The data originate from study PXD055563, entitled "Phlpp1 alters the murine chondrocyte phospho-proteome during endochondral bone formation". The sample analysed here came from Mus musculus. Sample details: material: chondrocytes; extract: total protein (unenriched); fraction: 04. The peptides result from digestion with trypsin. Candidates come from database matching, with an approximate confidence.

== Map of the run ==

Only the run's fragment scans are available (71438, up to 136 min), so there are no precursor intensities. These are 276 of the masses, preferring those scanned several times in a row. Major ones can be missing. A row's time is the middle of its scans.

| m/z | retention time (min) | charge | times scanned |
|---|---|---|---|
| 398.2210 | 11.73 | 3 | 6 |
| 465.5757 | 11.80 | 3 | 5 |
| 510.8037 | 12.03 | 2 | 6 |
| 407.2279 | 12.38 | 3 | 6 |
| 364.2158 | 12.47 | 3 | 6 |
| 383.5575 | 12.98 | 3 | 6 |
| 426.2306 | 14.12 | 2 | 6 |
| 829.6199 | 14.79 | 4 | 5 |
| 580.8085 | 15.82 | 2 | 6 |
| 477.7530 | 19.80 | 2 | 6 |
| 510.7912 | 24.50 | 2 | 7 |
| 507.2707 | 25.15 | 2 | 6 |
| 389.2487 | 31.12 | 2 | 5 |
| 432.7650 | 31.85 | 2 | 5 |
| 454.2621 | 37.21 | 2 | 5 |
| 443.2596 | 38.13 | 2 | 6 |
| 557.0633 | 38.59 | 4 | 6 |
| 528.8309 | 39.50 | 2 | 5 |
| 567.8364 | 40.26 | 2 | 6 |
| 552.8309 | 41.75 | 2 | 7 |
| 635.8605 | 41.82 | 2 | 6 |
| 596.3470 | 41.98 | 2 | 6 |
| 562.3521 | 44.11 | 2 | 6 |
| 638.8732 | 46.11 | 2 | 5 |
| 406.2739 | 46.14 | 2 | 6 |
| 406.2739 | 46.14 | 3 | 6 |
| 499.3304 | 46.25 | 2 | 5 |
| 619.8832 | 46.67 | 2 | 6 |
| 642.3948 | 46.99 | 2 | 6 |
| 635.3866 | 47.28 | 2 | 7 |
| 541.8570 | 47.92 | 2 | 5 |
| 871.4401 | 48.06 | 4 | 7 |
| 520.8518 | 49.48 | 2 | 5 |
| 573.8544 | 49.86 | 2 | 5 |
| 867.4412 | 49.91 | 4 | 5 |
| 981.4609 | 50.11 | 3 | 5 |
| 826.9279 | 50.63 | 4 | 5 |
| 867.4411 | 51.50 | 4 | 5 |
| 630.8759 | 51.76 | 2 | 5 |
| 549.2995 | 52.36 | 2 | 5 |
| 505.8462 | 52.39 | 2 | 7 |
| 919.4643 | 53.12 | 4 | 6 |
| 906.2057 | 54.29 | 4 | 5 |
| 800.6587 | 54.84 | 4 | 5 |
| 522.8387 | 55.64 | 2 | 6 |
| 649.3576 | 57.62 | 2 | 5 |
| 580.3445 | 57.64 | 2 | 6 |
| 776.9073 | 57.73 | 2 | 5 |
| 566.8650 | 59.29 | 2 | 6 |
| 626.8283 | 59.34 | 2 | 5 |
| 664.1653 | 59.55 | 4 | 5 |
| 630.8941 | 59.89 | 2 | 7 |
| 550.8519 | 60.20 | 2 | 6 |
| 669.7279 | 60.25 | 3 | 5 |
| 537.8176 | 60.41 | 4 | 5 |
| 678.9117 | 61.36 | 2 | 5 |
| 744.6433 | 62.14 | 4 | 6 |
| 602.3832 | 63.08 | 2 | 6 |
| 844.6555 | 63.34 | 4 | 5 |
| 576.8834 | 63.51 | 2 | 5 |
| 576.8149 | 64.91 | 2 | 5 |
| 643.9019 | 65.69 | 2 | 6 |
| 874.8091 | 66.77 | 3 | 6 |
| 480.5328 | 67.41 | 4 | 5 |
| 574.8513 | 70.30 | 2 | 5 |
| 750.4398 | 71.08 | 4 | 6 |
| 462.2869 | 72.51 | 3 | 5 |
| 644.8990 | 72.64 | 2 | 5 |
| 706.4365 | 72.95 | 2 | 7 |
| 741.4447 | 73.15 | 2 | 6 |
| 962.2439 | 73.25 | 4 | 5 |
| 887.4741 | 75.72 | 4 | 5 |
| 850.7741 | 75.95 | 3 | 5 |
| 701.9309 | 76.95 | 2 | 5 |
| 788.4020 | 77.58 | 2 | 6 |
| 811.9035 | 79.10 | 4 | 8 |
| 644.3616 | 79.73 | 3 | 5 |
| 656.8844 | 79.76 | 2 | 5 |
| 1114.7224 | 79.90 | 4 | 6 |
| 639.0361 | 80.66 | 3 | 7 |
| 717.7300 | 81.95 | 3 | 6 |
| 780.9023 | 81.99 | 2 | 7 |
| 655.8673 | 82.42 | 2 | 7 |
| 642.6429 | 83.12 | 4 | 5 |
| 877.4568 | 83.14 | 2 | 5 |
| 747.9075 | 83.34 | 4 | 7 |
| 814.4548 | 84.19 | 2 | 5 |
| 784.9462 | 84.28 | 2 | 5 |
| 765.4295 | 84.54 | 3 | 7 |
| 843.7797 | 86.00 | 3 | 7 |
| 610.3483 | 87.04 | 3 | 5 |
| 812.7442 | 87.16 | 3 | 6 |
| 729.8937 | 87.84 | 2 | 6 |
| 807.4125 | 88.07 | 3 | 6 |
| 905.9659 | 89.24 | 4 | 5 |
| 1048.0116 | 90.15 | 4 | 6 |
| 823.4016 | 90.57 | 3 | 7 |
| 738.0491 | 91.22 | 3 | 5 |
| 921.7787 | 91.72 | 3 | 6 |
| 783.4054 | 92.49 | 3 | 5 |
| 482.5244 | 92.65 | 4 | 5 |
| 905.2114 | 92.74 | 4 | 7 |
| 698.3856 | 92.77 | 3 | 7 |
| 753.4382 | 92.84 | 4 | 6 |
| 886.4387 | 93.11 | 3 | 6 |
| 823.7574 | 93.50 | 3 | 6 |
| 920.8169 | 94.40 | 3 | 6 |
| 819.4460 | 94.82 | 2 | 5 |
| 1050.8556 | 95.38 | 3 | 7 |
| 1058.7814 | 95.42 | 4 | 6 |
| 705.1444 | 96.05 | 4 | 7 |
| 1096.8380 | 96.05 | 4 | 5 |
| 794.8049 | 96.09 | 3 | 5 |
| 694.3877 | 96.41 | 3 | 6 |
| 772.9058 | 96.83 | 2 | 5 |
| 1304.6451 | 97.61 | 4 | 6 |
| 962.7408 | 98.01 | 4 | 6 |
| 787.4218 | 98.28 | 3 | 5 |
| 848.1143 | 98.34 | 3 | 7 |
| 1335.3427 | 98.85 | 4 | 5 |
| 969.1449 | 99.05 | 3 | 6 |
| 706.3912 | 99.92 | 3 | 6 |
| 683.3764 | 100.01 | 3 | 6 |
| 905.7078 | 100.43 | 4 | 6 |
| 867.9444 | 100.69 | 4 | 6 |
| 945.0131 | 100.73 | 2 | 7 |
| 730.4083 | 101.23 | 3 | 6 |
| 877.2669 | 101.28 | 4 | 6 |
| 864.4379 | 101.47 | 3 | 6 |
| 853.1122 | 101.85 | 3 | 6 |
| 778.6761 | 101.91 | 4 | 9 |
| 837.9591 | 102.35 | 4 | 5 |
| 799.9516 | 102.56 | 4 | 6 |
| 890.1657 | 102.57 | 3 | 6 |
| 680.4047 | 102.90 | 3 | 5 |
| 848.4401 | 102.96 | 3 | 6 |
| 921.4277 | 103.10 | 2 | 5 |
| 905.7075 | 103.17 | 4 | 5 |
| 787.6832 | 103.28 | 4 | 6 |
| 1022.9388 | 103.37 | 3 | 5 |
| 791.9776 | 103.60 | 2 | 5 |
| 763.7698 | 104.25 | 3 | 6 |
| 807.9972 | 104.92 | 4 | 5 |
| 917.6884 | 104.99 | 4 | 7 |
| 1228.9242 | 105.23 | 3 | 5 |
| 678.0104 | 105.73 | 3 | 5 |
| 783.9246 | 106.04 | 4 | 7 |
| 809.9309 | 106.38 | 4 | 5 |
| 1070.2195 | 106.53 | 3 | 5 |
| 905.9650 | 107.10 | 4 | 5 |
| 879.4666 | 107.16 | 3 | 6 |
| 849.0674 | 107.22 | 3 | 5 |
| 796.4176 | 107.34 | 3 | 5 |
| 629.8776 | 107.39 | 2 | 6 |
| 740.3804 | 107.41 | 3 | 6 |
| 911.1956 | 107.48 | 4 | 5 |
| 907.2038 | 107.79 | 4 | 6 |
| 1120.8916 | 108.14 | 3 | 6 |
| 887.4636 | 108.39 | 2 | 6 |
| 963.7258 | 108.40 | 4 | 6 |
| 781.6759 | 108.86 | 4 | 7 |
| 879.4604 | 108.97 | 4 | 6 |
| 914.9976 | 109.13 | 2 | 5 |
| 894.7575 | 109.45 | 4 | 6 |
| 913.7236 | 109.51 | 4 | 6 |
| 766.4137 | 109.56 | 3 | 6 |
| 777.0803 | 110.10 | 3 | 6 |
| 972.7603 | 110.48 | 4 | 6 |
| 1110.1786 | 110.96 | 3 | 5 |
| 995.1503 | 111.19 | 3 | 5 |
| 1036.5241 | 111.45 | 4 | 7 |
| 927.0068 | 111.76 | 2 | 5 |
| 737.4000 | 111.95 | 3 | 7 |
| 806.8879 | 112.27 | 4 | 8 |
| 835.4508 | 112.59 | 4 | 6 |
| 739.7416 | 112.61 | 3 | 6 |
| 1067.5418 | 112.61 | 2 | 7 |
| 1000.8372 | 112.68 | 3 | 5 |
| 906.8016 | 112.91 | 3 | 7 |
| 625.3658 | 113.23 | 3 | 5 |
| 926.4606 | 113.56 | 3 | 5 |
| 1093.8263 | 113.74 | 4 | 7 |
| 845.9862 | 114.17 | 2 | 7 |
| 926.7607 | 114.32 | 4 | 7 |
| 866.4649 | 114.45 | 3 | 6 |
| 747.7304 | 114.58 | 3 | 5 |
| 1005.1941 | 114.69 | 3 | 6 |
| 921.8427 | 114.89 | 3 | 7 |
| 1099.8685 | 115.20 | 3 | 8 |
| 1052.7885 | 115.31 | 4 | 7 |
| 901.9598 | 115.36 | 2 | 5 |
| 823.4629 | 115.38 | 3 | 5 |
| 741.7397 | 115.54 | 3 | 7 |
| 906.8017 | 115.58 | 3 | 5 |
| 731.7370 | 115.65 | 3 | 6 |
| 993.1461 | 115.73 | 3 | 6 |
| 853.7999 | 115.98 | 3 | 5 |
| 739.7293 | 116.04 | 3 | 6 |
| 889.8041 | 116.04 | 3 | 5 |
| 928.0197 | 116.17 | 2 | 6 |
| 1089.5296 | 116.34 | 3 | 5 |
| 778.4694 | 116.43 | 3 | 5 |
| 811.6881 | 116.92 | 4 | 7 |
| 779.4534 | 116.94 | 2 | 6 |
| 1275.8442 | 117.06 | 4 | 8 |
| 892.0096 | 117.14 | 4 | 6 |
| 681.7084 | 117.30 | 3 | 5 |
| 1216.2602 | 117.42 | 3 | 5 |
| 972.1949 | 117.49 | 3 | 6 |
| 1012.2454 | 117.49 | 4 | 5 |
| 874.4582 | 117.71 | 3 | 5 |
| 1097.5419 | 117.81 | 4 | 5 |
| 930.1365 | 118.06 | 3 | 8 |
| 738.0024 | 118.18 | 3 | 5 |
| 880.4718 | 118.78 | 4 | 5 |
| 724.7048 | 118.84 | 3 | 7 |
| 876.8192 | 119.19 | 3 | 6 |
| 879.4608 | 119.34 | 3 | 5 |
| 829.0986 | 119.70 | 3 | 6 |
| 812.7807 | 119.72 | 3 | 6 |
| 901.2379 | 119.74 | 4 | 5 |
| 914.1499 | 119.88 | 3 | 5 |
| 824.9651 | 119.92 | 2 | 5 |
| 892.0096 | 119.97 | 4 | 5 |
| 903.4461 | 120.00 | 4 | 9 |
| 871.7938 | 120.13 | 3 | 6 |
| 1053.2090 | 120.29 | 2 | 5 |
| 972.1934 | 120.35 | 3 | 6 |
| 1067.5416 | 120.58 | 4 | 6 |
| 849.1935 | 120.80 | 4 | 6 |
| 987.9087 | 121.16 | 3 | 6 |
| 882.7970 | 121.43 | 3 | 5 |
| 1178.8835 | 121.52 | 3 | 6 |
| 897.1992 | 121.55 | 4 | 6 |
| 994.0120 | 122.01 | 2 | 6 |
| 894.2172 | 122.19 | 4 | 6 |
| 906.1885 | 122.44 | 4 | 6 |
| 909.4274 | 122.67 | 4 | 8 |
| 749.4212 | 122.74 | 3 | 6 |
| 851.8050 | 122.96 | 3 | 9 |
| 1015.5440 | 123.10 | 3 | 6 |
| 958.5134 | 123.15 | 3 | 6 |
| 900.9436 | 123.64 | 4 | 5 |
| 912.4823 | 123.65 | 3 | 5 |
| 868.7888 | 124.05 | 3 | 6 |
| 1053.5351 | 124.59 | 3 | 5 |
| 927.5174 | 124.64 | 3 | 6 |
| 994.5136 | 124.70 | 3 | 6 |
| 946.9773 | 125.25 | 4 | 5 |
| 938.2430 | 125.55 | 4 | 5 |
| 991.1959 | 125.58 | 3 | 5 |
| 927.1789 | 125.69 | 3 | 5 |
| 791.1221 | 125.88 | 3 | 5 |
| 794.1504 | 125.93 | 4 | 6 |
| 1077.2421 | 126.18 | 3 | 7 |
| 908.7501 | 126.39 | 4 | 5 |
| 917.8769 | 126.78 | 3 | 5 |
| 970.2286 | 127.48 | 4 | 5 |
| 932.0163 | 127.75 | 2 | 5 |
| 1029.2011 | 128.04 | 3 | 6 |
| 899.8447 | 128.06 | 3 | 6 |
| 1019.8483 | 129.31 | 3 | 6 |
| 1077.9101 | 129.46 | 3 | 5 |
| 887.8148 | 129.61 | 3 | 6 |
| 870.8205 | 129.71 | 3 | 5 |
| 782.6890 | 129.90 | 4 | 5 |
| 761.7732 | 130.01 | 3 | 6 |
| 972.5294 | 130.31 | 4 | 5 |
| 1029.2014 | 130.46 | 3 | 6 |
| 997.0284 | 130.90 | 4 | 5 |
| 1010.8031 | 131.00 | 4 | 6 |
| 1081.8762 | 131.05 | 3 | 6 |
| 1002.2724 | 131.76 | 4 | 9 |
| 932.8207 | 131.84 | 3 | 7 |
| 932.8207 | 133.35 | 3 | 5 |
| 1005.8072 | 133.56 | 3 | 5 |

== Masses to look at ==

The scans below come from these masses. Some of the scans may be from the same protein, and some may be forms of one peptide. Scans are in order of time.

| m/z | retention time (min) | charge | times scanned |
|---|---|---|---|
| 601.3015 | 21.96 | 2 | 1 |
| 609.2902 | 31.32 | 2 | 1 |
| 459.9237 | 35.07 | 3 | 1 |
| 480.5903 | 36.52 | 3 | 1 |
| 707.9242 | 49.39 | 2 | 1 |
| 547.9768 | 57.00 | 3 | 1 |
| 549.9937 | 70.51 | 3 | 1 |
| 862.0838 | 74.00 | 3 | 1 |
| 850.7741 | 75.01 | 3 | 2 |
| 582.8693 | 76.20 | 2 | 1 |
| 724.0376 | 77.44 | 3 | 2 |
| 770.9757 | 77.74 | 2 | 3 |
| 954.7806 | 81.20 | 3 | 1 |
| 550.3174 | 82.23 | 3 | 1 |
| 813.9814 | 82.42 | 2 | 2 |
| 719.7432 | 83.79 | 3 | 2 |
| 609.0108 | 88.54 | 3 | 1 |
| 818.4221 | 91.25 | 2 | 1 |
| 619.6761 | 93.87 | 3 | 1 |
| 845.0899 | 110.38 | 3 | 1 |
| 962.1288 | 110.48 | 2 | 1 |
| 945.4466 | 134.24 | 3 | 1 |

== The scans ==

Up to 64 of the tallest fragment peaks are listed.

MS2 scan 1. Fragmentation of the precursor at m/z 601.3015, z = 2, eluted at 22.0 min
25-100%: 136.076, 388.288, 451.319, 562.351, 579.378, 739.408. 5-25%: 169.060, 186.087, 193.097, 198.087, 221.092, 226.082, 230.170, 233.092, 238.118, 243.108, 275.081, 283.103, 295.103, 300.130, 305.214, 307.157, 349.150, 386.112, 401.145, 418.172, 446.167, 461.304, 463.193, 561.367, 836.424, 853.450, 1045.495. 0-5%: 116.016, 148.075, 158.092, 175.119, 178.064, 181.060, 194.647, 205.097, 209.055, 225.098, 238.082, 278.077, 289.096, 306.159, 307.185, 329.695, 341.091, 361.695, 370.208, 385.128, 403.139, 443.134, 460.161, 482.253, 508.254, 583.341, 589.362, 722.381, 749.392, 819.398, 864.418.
Matches:
- YGQNC[+57.0215]QK[+304.2071], 98%
Assigned peaks:
* 451.319 = y1
* 579.378 = y2
* 739.408 = y3
* 853.450 = y4
* 221.092 = b2
* 349.150 = b3
* 463.193 = b4
* 561.367 = y2-H2O
* 562.351 = y2-NH3
* 722.381 = y3-NH3
* 836.424 = y4-NH3
* 446.167 = b4-NH3
* 193.097 = a2
* 158.092 = int(GQ-CO)
* 186.087 = int(GQ)
* 243.108 = int(QN)
* 275.081 = int(NC[+57.0215])
* 289.096 = int(C[+57.0215]Q)
* 300.130 = int(GQN)
* 403.139 = int(QNC[+57.0215])
* 460.161 = int(GQNC[+57.0215])
* 136.076 = imm Y
* 305.214 = intact tag

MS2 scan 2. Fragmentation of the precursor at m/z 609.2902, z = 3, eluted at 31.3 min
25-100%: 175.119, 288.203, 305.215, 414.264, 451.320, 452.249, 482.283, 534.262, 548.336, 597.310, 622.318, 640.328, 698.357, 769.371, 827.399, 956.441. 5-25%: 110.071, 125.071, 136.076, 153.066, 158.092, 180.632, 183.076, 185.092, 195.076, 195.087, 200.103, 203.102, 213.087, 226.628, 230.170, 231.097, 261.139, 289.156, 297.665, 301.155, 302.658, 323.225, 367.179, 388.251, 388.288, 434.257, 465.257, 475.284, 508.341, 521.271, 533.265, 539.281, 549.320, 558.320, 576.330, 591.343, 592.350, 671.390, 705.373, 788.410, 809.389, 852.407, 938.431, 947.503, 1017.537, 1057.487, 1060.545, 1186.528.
Matches:
- [+304.2071]-M[+15.9949]STETEETDGHLR, 99%
Assigned peaks:
* 175.119 = y1
* 288.203 = y2
* 482.283 = y4
* 597.310 = y5
* 698.357 = y6
* 827.399 = y7
* 956.441 = y8
* 1057.487 = y9
* 1186.528 = y10
* 452.249 = b1
* 539.281 = b2
* 640.328 = b3
* 769.371 = b4
* 158.092 = y1-NH3
* 465.257 = y4-NH3
* 809.389 = y7-H2O
* 938.431 = y8-H2O
* 475.284 = b2-CH4SO
* 521.271 = b2-H2O
* 576.330 = b3-CH4SO
* 622.318 = b3-H2O
* 705.373 = b4-CH4SO
* 852.407 = b5-H2O
* 195.087 = int(GH)
* 203.102 = int(TE-CO)
* 213.087 = int(TE-H2O)
* 231.097 = int(TE)
* 110.071 = imm H
* 305.215 = intact tag

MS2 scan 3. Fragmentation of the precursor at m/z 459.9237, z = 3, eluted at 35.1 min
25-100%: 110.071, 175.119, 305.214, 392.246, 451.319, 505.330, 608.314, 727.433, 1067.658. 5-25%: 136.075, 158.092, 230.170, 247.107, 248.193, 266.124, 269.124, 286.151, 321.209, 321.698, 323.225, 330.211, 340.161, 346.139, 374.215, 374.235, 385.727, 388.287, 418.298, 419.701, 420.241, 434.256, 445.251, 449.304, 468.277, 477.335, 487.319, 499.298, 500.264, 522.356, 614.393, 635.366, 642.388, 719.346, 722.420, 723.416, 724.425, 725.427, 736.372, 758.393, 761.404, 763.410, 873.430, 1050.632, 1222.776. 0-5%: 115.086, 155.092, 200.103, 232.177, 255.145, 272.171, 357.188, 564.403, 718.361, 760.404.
Matches:
- [+304.2071]-SLHQYAAQR, 99%
Assigned peaks:
* 175.119 = y1
* 374.215 = y3
* 445.251 = y4
* 608.314 = y5
* 736.372 = y6
* 873.430 = y7
* 392.246 = b1
* 505.330 = b2
* 642.388 = b3
* 321.698 = b3²⁺
* 385.727 = b4²⁺
* 158.092 = y1-NH3
* 286.151 = y2-NH3
* 357.188 = y3-NH3
* 719.346 = y6-NH3
* 487.319 = b2-H2O
* 477.335 = a2
* 614.393 = a3
* 200.103 = int(AQ)
* 266.124 = int(HQ)
* 110.071 = imm H
* 136.075 = imm Y
* 305.214 = intact tag

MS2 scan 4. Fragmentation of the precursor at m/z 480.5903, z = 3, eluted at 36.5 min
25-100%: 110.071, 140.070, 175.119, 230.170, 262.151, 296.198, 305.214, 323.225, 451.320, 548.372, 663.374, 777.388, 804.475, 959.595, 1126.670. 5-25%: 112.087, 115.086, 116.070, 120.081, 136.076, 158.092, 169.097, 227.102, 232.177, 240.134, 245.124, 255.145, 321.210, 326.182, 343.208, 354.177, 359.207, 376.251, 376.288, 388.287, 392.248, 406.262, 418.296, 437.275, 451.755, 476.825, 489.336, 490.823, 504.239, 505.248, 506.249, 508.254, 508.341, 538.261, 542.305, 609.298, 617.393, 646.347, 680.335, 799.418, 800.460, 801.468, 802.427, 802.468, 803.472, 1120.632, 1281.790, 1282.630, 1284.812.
Matches:
- [+304.2071]-RSDPAAFESR, 99%
Assigned peaks:
* 175.119 = y1
* 262.151 = y2
* 538.261 = y4
* 609.298 = y5
* 680.335 = y6
* 777.388 = y7
* 663.374 = b3
* 451.755 = b6²⁺
* 158.092 = y1-NH3
* 245.124 = y2-NH3
* 646.347 = b3-NH3
* 240.134 = int(PAA)
* 112.087 = imm R-NH3
* 120.081 = imm F
* 305.214 = intact tag

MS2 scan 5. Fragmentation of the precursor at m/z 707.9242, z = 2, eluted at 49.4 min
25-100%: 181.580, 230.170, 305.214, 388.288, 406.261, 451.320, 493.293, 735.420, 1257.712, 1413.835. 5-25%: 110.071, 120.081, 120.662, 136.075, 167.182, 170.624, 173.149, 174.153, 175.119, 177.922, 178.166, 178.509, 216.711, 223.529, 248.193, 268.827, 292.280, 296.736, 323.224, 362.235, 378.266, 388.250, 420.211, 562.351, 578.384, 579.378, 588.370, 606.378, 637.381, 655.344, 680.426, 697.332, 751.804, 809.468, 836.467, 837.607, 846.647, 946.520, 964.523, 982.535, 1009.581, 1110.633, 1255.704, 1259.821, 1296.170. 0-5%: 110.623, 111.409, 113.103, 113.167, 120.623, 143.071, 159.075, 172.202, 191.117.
Matches:
- [+304.2071]-TSLETQK[+304.2071], 99%
Assigned peaks:
* 451.320 = y1
* 579.378 = y2
* 680.426 = y3
* 809.468 = y4
* 1009.581 = y6
* 406.261 = b1
* 493.293 = b2
* 606.378 = b3
* 735.420 = b4
* 836.467 = b5
* 964.523 = b6
* 562.351 = y2-NH3
* 588.370 = b3-H2O
* 946.520 = b6-H2O
* 378.266 = a1
* 578.384 = a3
* 305.214 = intact tag

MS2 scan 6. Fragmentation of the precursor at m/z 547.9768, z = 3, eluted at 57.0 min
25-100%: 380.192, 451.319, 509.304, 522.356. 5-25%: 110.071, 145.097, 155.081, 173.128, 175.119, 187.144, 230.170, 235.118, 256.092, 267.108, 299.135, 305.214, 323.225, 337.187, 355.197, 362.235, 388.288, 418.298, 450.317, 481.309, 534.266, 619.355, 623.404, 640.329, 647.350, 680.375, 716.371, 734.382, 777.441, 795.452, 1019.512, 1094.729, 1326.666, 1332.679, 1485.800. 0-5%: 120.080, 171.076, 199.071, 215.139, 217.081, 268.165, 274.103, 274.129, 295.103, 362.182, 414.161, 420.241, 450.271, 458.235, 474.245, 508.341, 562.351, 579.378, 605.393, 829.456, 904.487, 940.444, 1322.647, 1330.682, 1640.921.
Matches:
- IEHPGLSIGDTAK[+304.2071], 99%
Assigned peaks:
* 451.319 = y1
* 522.356 = y2
* 623.404 = y3
* 795.452 = y5
* 380.192 = b3
* 534.266 = b5
* 647.350 = b6
* 734.382 = b7
* 904.487 = b9
* 1019.512 = b10
* 605.393 = y3-H2O
* 777.441 = y5-H2O
* 362.182 = b3-H2O
* 716.371 = b7-H2O
* 829.456 = b8-H2O
* 215.139 = a2
* 619.355 = a6
* 155.081 = int(PG)
* 199.071 = int(DT-H2O)
* 217.081 = int(DT)
* 235.118 = int(HP)
* 256.092 = int(GDT-H2O)
* 267.108 = int(EH)
* 268.165 = int(PGL)
* 274.103 = int(GDT)
* 355.197 = int(PGLS)
* 110.071 = imm H
* 305.214 = intact tag

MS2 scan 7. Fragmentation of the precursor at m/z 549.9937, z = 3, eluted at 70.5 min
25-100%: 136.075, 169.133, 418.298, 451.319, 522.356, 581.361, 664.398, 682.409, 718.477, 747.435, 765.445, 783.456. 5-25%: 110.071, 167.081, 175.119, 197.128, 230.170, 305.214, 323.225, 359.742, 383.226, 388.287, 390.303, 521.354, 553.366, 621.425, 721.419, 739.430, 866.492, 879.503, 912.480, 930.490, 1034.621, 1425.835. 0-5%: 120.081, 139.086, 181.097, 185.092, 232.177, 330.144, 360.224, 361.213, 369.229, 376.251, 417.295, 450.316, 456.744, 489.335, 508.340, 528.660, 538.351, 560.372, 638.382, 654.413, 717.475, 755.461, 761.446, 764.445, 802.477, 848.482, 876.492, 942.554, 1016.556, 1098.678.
Matches:
- [+304.2071]-LYTTM[+15.9949]PVAK[+304.2071], 99%
Assigned peaks:
* 451.319 = y1
* 522.356 = y2
* 621.425 = y3
* 718.477 = y4
* 359.742 = y4²⁺
* 418.298 = b1
* 581.361 = b2
* 682.409 = b3
* 783.456 = b4
* 930.490 = b5
* 848.482 = y5-NH3
* 664.398 = b3-H2O
* 765.445 = b4-H2O
* 866.492 = b5-CH4SO
* 912.480 = b5-H2O
* 390.303 = a1
* 553.366 = a2
* 654.413 = a3
* 755.461 = a4
* 528.660 = p-CH4SO³⁺
* 169.133 = int(PV-CO)
* 197.128 = int(PV)
* 136.075 = imm Y
* 305.214 = intact tag

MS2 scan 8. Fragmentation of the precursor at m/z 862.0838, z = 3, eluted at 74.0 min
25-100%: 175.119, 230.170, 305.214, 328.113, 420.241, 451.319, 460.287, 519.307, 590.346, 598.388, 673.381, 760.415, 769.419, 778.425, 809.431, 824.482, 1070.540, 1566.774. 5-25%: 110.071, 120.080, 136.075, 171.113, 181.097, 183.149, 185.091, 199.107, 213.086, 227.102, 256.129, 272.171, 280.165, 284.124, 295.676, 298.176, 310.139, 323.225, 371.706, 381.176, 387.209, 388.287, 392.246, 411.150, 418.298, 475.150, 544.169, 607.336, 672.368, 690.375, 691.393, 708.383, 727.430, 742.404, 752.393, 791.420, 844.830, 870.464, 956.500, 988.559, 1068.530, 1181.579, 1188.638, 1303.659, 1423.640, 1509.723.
Matches:
- [+304.2071]-SQSTTFNPDDM[+15.9949]SEPEFK[+304.2071], 99%
Assigned peaks:
* 451.319 = y1
* 598.388 = y2
* 727.430 = y3
* 824.482 = y4
* 392.246 = b1
* 607.336 = b3
* 708.383 = b4
* 809.431 = b5
* 956.500 = b6
* 1070.540 = b7
* 690.375 = b4-H2O
* 791.420 = b5-H2O
* 328.113 = int(PDD)
* 475.150 = int(PDDM[+15.9949])
* 120.080 = imm F
* 305.214 = intact tag

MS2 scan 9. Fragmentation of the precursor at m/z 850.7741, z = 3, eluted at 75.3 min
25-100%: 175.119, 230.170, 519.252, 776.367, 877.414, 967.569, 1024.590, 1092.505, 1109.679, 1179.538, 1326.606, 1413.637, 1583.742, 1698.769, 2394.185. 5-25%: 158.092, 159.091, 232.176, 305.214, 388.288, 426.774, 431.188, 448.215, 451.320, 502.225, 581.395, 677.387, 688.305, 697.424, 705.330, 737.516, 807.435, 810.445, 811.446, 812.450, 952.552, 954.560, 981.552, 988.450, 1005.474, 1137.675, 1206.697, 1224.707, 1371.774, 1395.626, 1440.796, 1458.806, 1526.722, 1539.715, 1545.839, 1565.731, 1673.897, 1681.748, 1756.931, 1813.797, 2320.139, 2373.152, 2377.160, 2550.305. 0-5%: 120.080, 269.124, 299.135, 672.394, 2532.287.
Matches:
- [+304.2071]-K[+304.2071]DDGISFSSQTAWAGSER, 99%
Assigned peaks:
* 175.119 = y1
* 448.215 = y4
* 519.252 = y5
* 705.330 = y6
* 776.367 = y7
* 877.414 = y8
* 1005.474 = y9
* 1092.505 = y10
* 1179.538 = y11
* 1326.606 = y12
* 1413.637 = y13
* 1526.722 = y14
* 1583.742 = y15
* 1698.769 = y16
* 1813.797 = y17
* 737.516 = b1
* 426.774 = b2²⁺
* 967.569 = b3
* 1024.590 = b4
* 1137.675 = b5
* 1224.707 = b6
* 1371.774 = b7
* 1458.806 = b8
* 1545.839 = b9
* 1673.897 = b10
* 158.092 = y1-NH3
* 431.188 = y4-NH3
* 502.225 = y5-NH3
* 688.305 = y6-NH3
* 988.450 = y9-NH3
* 1395.626 = y13-H2O
* 1565.731 = y15-H2O
* 1681.748 = y16-NH3
* 1206.697 = b6-H2O
* 677.387 = b7-H2O²⁺
* 1440.796 = b8-H2O
* 1756.931 = b11-H2O
* 1109.679 = a5
* 2550.305 = p
* 120.080 = imm F
* 159.091 = imm W
* 305.214 = intact tag

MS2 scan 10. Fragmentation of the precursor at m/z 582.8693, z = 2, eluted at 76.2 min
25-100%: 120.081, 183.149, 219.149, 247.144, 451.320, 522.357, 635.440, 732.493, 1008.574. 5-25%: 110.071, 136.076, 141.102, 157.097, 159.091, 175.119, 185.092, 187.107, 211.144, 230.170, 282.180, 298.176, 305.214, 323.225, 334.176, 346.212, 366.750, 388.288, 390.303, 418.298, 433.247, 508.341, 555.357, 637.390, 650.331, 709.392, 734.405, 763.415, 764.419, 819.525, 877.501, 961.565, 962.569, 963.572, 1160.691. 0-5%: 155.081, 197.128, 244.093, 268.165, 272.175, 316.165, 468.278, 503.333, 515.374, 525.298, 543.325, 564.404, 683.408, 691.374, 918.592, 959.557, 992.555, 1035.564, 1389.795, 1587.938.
Matches: unknown

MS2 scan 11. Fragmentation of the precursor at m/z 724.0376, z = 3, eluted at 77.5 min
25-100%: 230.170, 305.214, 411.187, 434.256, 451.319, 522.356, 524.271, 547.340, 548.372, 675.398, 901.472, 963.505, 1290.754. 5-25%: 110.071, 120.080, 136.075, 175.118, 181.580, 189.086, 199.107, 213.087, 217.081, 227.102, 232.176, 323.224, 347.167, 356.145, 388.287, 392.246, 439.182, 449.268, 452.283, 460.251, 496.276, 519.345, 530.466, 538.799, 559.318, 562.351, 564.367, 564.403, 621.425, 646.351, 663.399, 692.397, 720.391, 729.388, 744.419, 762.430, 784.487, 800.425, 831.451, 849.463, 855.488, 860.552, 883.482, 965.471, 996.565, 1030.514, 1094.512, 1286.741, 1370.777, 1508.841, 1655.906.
Matches:
- [+304.2071]-EIQSSNLETAM[+15.9949]SVIGDR, 99%
Assigned peaks:
* 175.118 = y1
* 347.167 = y3
* 460.251 = y4
* 559.318 = y5
* 646.351 = y6
* 965.471 = y9
* 1094.512 = y10
* 434.256 = b1
* 547.340 = b2
* 675.398 = b3
* 762.430 = b4
* 849.463 = b5
* 963.505 = b6
* 729.388 = y7-CH4SO
* 800.425 = y8-CH4SO
* 901.472 = y9-CH4SO
* 1030.514 = y10-CH4SO
* 744.419 = b4-H2O
* 831.451 = b5-H2O
* 519.345 = a2
* 305.214 = intact tag
Probably mixed in: [+304.2071]-SGLTGYIK[+304.2071], 2+, precursor 723.94. Ions: b2 449.268, y1 451.319, b3 562.351, y2 564.403, b4 663.399, y4 784.487, b6 883.482, b7 996.565

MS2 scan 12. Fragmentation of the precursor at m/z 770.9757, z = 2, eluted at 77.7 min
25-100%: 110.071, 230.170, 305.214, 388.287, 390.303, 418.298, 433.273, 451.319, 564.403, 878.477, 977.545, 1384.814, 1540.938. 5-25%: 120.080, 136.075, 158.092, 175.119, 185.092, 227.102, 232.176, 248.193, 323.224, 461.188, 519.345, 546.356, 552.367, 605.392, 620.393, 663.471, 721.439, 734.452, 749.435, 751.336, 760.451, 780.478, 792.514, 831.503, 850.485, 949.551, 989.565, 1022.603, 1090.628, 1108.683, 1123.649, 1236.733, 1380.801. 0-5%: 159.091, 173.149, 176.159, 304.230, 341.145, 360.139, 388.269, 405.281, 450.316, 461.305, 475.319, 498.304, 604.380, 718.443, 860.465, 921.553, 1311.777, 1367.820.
Matches:
- [+304.2071]-LTTEEVIK[+304.2071], 99%
Assigned peaks:
* 451.319 = y1
* 564.403 = y2
* 663.471 = y3
* 792.514 = y4
* 921.553 = y5
* 1022.603 = y6
* 1123.649 = y7
* 418.298 = b1
* 519.345 = b2
* 620.393 = b3
* 749.435 = b4
* 878.477 = b5
* 977.545 = b6
* 1090.628 = b7
* 860.465 = b5-H2O
* 390.303 = a1
* 721.439 = a4
* 850.485 = a5
* 949.551 = a6
* 1540.938 = p
* 360.139 = int(TEE)
* 461.188 = int(TTEE)
* 305.214 = intact tag

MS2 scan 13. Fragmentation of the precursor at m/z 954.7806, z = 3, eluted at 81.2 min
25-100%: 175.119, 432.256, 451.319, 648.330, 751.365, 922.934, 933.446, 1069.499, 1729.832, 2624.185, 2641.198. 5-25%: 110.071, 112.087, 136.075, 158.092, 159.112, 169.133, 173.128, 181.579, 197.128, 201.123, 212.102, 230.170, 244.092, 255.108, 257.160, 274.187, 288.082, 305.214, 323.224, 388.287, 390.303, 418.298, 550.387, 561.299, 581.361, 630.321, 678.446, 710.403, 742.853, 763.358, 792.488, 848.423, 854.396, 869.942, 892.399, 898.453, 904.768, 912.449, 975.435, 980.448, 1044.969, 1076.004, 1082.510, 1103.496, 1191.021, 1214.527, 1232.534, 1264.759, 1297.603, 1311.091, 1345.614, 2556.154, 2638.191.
Matches:
- [+304.2071]-LYEEDDLDRLEQM[+15.9949]EDSEGTVR, 99%
Assigned peaks:
* 175.119 = y1
* 274.187 = y2
* 432.256 = y4
* 561.299 = y5
* 648.330 = y6
* 763.358 = y7
* 892.399 = y8
* 418.298 = b1
* 581.361 = b2
* 710.403 = b3
* 1069.499 = b6
* 1297.603 = b8
* 848.423 = b11²⁺
* 912.449 = b12²⁺
* 158.092 = y1-NH3
* 257.160 = y2-NH3
* 630.321 = y6-H2O
* 975.435 = y9-CH4SO
* 1103.496 = y10-CH4SO
* 1232.534 = y11-CH4SO
* 1345.614 = y12-CH4SO
* 1729.832 = y15-CH4SO
* 390.303 = a1
* 933.446 = p-CH4SO³⁺
* 112.087 = imm R-NH3
* 136.075 = imm Y
* 305.214 = intact tag

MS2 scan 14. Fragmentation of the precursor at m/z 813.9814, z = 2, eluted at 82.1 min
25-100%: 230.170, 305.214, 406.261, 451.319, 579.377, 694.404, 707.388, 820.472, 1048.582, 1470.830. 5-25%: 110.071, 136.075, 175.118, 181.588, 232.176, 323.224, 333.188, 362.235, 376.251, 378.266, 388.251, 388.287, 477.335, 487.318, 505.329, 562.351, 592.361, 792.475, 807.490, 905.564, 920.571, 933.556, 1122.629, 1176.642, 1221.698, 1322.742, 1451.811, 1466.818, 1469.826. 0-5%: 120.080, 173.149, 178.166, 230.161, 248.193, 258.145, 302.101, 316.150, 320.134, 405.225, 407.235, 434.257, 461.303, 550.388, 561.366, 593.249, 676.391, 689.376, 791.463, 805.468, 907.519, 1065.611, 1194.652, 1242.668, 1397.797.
Matches:
- [+304.2071]-TVSDLIDQK[+304.2071], 99%
Assigned peaks:
* 451.319 = y1
* 579.377 = y2
* 694.404 = y3
* 807.490 = y4
* 920.571 = y5
* 1122.629 = y7
* 1221.698 = y8
* 406.261 = b1
* 505.329 = b2
* 592.361 = b3
* 707.388 = b4
* 820.472 = b5
* 933.556 = b6
* 1048.582 = b7
* 1176.642 = b8
* 561.366 = y2-H2O
* 562.351 = y2-NH3
* 676.391 = y3-H2O
* 487.318 = b2-H2O
* 689.376 = b4-H2O
* 378.266 = a1
* 477.335 = a2
* 792.475 = a5
* 905.564 = a6
* 805.468 = p-NH3²⁺
* 316.150 = int(SDL)
* 305.214 = intact tag

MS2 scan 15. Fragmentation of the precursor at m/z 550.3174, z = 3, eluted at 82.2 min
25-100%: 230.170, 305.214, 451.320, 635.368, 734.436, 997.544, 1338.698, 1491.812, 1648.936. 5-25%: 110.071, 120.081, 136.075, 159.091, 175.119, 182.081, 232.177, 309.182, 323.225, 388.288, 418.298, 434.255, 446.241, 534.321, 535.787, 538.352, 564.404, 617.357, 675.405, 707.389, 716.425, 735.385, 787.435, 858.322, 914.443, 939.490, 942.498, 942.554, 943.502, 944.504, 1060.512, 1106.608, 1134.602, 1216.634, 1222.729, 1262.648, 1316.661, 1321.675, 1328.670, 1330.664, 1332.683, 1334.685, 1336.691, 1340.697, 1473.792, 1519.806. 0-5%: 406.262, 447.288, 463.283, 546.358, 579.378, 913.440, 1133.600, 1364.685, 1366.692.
Matches:
- [+304.2071]-TVSDLIDQK[+304.2071], carrying a sodium ion in place of a proton (+21.982 Da) at an undetermined site, 40%
- anything else, 60%
Assigned peaks:
* 451.320 = y1
* 579.378 = y2
* 942.554 = y5
* 406.262 = b1
* 707.389 = b4
* 1648.936 = p
* 305.214 = intact tag

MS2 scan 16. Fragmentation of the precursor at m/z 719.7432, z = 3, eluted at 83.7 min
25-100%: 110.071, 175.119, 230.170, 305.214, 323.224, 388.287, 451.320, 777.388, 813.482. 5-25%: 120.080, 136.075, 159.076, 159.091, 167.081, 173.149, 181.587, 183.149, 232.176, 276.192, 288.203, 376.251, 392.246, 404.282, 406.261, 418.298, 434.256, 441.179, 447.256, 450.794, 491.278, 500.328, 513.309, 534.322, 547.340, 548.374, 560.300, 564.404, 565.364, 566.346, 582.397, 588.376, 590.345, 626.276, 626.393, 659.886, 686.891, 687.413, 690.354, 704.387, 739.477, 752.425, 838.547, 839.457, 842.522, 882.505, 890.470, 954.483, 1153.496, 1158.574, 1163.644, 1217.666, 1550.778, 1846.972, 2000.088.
Matches:
- [+304.2071]-K[+304.2071]YVGFDSWDK[+304.2071], 99%
Assigned peaks:
* 451.320 = y1
* 566.346 = y2
* 752.425 = y3
* 839.457 = y4
* 954.483 = y5
* 1158.574 = y7
* 450.794 = b2²⁺
* 500.328 = b3²⁺
* 659.886 = b6²⁺
* 120.080 = imm F
* 136.075 = imm Y
* 159.091 = imm W
* 305.214 = intact tag

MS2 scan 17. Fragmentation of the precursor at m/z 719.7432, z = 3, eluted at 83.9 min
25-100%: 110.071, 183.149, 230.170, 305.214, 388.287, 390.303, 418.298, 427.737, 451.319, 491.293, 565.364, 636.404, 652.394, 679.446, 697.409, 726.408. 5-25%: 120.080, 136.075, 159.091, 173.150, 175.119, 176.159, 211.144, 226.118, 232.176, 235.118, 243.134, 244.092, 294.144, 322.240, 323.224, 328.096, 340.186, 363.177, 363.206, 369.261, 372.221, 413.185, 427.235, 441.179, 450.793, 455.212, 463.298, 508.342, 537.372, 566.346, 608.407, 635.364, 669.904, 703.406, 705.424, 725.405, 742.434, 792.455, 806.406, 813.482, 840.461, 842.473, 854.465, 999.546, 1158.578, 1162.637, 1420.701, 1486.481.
Same precursor as scan 16 and at about the same time. Recurring here: scan 16's b2²⁺, y1, y2 and y7.
Matches:
- [+304.2071]-K[+304.2071]YVGFDSWDK[+304.2071], 99%
Assigned peaks:
* 451.319 = y1
* 566.346 = y2
* 1158.578 = y7
* 1420.701 = y9
* 369.261 = b1²⁺
* 450.793 = b2²⁺
* 703.406 = b7²⁺
* 120.080 = imm F
* 136.075 = imm Y
* 159.091 = imm W
* 305.214 = intact tag

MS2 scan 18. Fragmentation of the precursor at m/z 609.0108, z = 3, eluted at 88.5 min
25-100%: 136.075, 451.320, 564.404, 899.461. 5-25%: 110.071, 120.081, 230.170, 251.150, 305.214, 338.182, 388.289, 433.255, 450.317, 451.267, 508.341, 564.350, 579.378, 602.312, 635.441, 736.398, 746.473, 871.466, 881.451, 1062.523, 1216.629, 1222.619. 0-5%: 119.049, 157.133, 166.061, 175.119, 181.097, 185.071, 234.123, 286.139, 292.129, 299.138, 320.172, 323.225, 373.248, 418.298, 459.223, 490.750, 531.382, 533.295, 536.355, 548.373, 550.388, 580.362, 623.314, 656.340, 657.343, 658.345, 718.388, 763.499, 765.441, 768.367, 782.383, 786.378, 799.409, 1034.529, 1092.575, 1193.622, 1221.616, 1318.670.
Matches:
- LHSLLGDYYQAIK[+304.2071], 99%
Assigned peaks:
* 451.320 = y1
* 564.404 = y2
* 635.441 = y3
* 763.499 = y4
* 251.150 = b2
* 338.182 = b3
* 451.267 = b4
* 564.350 = b5
* 736.398 = b7
* 899.461 = b8
* 1062.523 = b9
* 746.473 = y4-NH3
* 320.172 = b3-H2O
* 433.255 = b4-H2O
* 718.388 = b7-H2O
* 881.451 = b8-H2O
* 536.355 = a5
* 871.466 = a8
* 1034.529 = a9
* 286.139 = int(LGD)
* 292.129 = int(YQ)
* 110.071 = imm H
* 136.075 = imm Y
* 305.214 = intact tag

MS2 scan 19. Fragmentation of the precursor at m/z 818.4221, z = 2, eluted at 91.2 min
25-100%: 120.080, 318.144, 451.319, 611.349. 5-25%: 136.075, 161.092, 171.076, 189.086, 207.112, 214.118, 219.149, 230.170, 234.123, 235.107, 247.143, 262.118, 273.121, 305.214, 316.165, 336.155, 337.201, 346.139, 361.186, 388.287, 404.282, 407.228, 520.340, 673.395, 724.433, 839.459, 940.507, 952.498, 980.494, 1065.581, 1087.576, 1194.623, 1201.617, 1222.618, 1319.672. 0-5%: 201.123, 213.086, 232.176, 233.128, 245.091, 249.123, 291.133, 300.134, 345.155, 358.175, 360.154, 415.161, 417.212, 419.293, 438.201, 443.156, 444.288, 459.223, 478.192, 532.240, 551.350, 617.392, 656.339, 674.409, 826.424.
Matches:
- TSFVNFTDIC[+57.0215]K[+304.2071], 99%
Assigned peaks:
* 451.319 = y1
* 611.349 = y2
* 724.433 = y3
* 839.459 = y4
* 940.507 = y5
* 1087.576 = y6
* 1201.617 = y7
* 189.086 = b2
* 336.155 = b3
* 171.076 = b2-H2O
* 318.144 = b3-H2O
* 417.212 = b4-H2O
* 532.240 = b5-NH3
* 161.092 = a2
* 207.112 = int(SF-CO)
* 214.118 = int(VN)
* 219.149 = int(FV-CO)
* 234.123 = int(NF-CO)
* 235.107 = int(SF)
* 247.143 = int(FV)
* 249.123 = int(FT)
* 262.118 = int(NF)
* 361.186 = int(FVN)
* 478.192 = int(NFTD)
* 120.080 = imm F
* 305.214 = intact tag

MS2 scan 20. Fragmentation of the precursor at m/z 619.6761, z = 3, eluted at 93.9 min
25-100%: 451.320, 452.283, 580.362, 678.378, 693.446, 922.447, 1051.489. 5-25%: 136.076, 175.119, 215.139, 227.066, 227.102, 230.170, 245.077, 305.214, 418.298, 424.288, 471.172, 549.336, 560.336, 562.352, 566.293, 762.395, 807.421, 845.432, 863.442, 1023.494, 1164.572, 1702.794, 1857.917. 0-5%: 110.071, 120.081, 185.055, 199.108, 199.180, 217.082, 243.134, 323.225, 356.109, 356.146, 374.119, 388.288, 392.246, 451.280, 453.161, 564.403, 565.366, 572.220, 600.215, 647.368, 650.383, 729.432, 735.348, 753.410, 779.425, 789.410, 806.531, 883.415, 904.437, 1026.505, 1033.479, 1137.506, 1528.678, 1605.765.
Matches:
- [+304.2071]-FPEEDEILEK[+304.2071], 99%
Assigned peaks:
* 451.320 = y1
* 580.362 = y2
* 693.446 = y3
* 806.531 = y4
* 452.283 = b1
* 549.336 = b2
* 678.378 = b3
* 807.421 = b4
* 922.447 = b5
* 1051.489 = b6
* 1164.572 = b7
* 562.352 = y2-H2O
* 789.410 = b4-H2O
* 904.437 = b5-H2O
* 1033.479 = b6-H2O
* 424.288 = a1
* 650.383 = a3
* 779.425 = a4
* 1023.494 = a6
* 199.108 = int(PE-CO)
* 215.139 = int(EI-CO)
* 217.082 = int(ED-CO)
* 227.066 = int(ED-H2O)
* 227.102 = int(PE)
* 243.134 = int(EI)
* 245.077 = int(ED)
* 356.109 = int(EED-H2O)
* 356.146 = int(PEE)
* 374.119 = int(EED)
* 471.172 = int(PEED)
* 600.215 = int(PEEDE)
* 120.081 = imm F
* 305.214 = intact tag

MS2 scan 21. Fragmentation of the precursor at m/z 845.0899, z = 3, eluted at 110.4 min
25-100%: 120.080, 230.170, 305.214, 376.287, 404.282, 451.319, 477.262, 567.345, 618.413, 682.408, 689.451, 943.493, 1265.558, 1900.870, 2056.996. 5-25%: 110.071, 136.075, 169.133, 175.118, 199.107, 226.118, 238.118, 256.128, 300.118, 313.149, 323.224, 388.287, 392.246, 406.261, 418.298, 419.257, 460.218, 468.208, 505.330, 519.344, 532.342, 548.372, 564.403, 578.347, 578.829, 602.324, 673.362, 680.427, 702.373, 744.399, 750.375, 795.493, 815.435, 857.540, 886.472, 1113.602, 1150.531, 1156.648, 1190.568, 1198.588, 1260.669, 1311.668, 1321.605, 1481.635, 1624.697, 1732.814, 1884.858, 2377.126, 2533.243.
Matches: not identified

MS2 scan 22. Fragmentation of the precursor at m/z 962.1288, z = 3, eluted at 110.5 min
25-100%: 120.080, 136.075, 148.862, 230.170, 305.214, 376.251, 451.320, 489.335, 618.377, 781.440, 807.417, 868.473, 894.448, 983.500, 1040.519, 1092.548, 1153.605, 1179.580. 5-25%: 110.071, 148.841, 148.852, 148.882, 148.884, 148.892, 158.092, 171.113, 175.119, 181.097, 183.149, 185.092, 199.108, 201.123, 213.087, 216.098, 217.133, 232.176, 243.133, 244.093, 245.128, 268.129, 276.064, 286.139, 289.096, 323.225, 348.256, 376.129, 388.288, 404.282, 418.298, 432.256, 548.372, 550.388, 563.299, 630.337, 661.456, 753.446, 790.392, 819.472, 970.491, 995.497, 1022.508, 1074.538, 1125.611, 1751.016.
Matches:
- [+304.2071]-ALEYSN[+0.9840]GIFDC[+57.0215]QSPTSPFMGSLR as its M+2 isotope, 90%
Assigned peaks:
* 175.119 = y1
* 432.256 = y4
* 563.299 = y5
* 807.417 = y7
* 894.448 = y8
* 995.497 = y9
* 1092.548 = y10
* 1179.580 = y11
* 376.251 = b1
* 489.335 = b2
* 618.377 = b3
* 781.440 = b4
* 868.473 = b5
* 983.500 = b6
* 1040.519 = b7
* 1153.605 = b8
* 158.092 = y1-NH3
* 790.392 = y7-NH3
* 1074.538 = y10-H2O
* 1022.508 = b7-H2O
* 348.256 = a1
* 753.446 = a4
* 1125.611 = a8
* 171.113 = int(GI)
* 181.097 = int(PT-H2O)
* 185.092 = int(SP)
* 199.108 = int(PT)
* 201.123 = int(SL)
* 216.098 = int(QS)
* 217.133 = int(PF-CO)
* 243.133 = int(LE)
* 245.128 = int(PF)
* 276.064 = int(DC[+57.0215])
* 286.139 = int(N[+0.9840]GI)
* 289.096 = int(C[+57.0215]Q)
* 376.129 = int(C[+57.0215]QS)
* 120.080 = imm F
* 136.075 = imm Y
* 305.214 = intact tag

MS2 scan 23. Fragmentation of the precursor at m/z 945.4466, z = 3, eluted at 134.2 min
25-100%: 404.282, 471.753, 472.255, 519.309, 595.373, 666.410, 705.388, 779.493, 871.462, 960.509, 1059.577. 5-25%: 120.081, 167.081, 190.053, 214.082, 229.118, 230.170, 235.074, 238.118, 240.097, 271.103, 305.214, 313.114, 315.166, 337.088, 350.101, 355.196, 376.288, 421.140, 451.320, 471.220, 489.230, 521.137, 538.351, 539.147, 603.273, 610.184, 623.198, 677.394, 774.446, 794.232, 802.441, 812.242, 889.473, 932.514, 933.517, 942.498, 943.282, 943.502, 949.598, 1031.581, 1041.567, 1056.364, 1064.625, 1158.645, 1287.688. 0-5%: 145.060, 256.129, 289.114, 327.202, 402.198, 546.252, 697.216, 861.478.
Matches:
- [+42.0106]-M[+15.9949]M[+15.9949]SDASDMLAAALEQMDGIIAGSK[+304.2071], 99%
Assigned peaks:
* 451.320 = y1
* 538.351 = y2
* 595.373 = y3
* 666.410 = y4
* 779.493 = y5
* 949.598 = y7
* 1064.625 = y8
* 190.053 = b1
* 337.088 = b2
* 539.147 = b4
* 610.184 = b5
* 697.216 = b6
* 812.242 = b7
* 943.282 = b8
* 1056.364 = b9
* 521.137 = b4-H2O
* 794.232 = b7-H2O
* 327.202 = int(LAAA)
* 350.101 = int(M[+15.9949]SD)
* 421.140 = int(M[+15.9949]SDA)
* 305.214 = intact tag

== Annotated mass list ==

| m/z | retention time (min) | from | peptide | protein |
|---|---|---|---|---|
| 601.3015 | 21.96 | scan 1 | YGQNC[+57.0215]QK[+304.2071] | Ppm1g |
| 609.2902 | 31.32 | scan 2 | [+304.2071]-M[+15.9949]STETEETDGHLR | Usp15 |
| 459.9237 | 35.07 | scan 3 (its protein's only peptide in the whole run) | [+304.2071]-SLHQYAAQR | Dym (rests on one peptide) |
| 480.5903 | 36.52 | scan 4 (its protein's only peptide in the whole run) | [+304.2071]-RSDPAAFESR | Atpaf1 (rests on one peptide) |
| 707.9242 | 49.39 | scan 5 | [+304.2071]-TSLETQK[+304.2071] | Ppfibp1 (or a close relative) |
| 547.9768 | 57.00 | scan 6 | IEHPGLSIGDTAK[+304.2071] | Hmgb2 |
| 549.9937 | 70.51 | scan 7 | [+304.2071]-LYTTM[+15.9949]PVAK[+304.2071] | Eif3l |
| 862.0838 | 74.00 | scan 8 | [+304.2071]-SQSTTFNPDDM[+15.9949]SEPEFK[+304.2071] | Ppfibp1 |
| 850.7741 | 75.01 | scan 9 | [+304.2071]-K[+304.2071]DDGISFSSQTAWAGSER | Eif2s2 |
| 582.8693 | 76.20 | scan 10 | unassigned | - |
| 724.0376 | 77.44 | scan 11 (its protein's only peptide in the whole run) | [+304.2071]-EIQSSNLETAM[+15.9949]SVIGDR | Hypk (rests on one peptide) |
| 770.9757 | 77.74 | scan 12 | [+304.2071]-LTTEEVIK[+304.2071] | Ppm1g |
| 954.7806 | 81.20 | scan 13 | [+304.2071]-LYEEDDLDRLEQM[+15.9949]EDSEGTVR | Ppfibp1 |
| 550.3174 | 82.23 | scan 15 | [+304.2071]-TVSDLIDQK[+304.2071] plus a sodium ion in place of a proton (+21.982 Da), site not determined (only a guess) | Eif3l, if the peptide is right |
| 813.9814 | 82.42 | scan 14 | [+304.2071]-TVSDLIDQK[+304.2071] | Eif3l |
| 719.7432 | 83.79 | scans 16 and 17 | [+304.2071]-K[+304.2071]YVGFDSWDK[+304.2071] | Usp15 |
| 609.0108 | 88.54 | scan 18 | LHSLLGDYYQAIK[+304.2071] | Eif3l |
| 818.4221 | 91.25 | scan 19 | TSFVNFTDIC[+57.0215]K[+304.2071] | Eif2s2 |
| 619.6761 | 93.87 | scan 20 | [+304.2071]-FPEEDEILEK[+304.2071] | Eif2s2 |
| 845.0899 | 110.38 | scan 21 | unassigned | - |
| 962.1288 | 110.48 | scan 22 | [+304.2071]-ALEYSN[+0.9840]GIFDC[+57.0215]QSPTSPFMGSLR as its M+2 isotope | Ppfibp1 |
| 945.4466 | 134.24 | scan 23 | [+42.0106]-M[+15.9949]M[+15.9949]SDASDMLAAALEQMDGIIAGSK[+304.2071] | Ppfibp1 |

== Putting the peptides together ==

- Scans 1 and 12: 2 peptides of Protein phosphatase 1G (Ppm1g, Q61074). These scans cover residues 105-112 and 160-166 of its 542 residues.
- Scans 2, 16 and 17: 2 peptides of Ubiquitin carboxyl-terminal hydrolase 15 (Usp15, Q8R5H1). These scans cover residues 43-52 and 620-632 of its 981 residues.
- Scans 5, 8, 13, 22 and 23: 5 peptides of Liprin-beta-1 (Ppfibp1, Q8C8U0). These scans cover residues 1-47, 163-169, 558-574 and 908-928 of its 969 residues. 1 of the peptides could also come from a close relative.
- Scans 7, 14 and 18: 3 peptides of Eukaryotic translation initiation factor 3 subunit L (Eif3l, Q8QZY1). These scans cover residues 62-70, 280-292 and 466-474 of its 564 residues. Scan 15 may belong here too.
- Scans 9, 19 and 20: 3 peptides of Eukaryotic translation initiation factor 2 subunit 2 (Eif2s2, Q99L45). These scans cover residues 133-142, 153-170 and 215-225 of its 331 residues.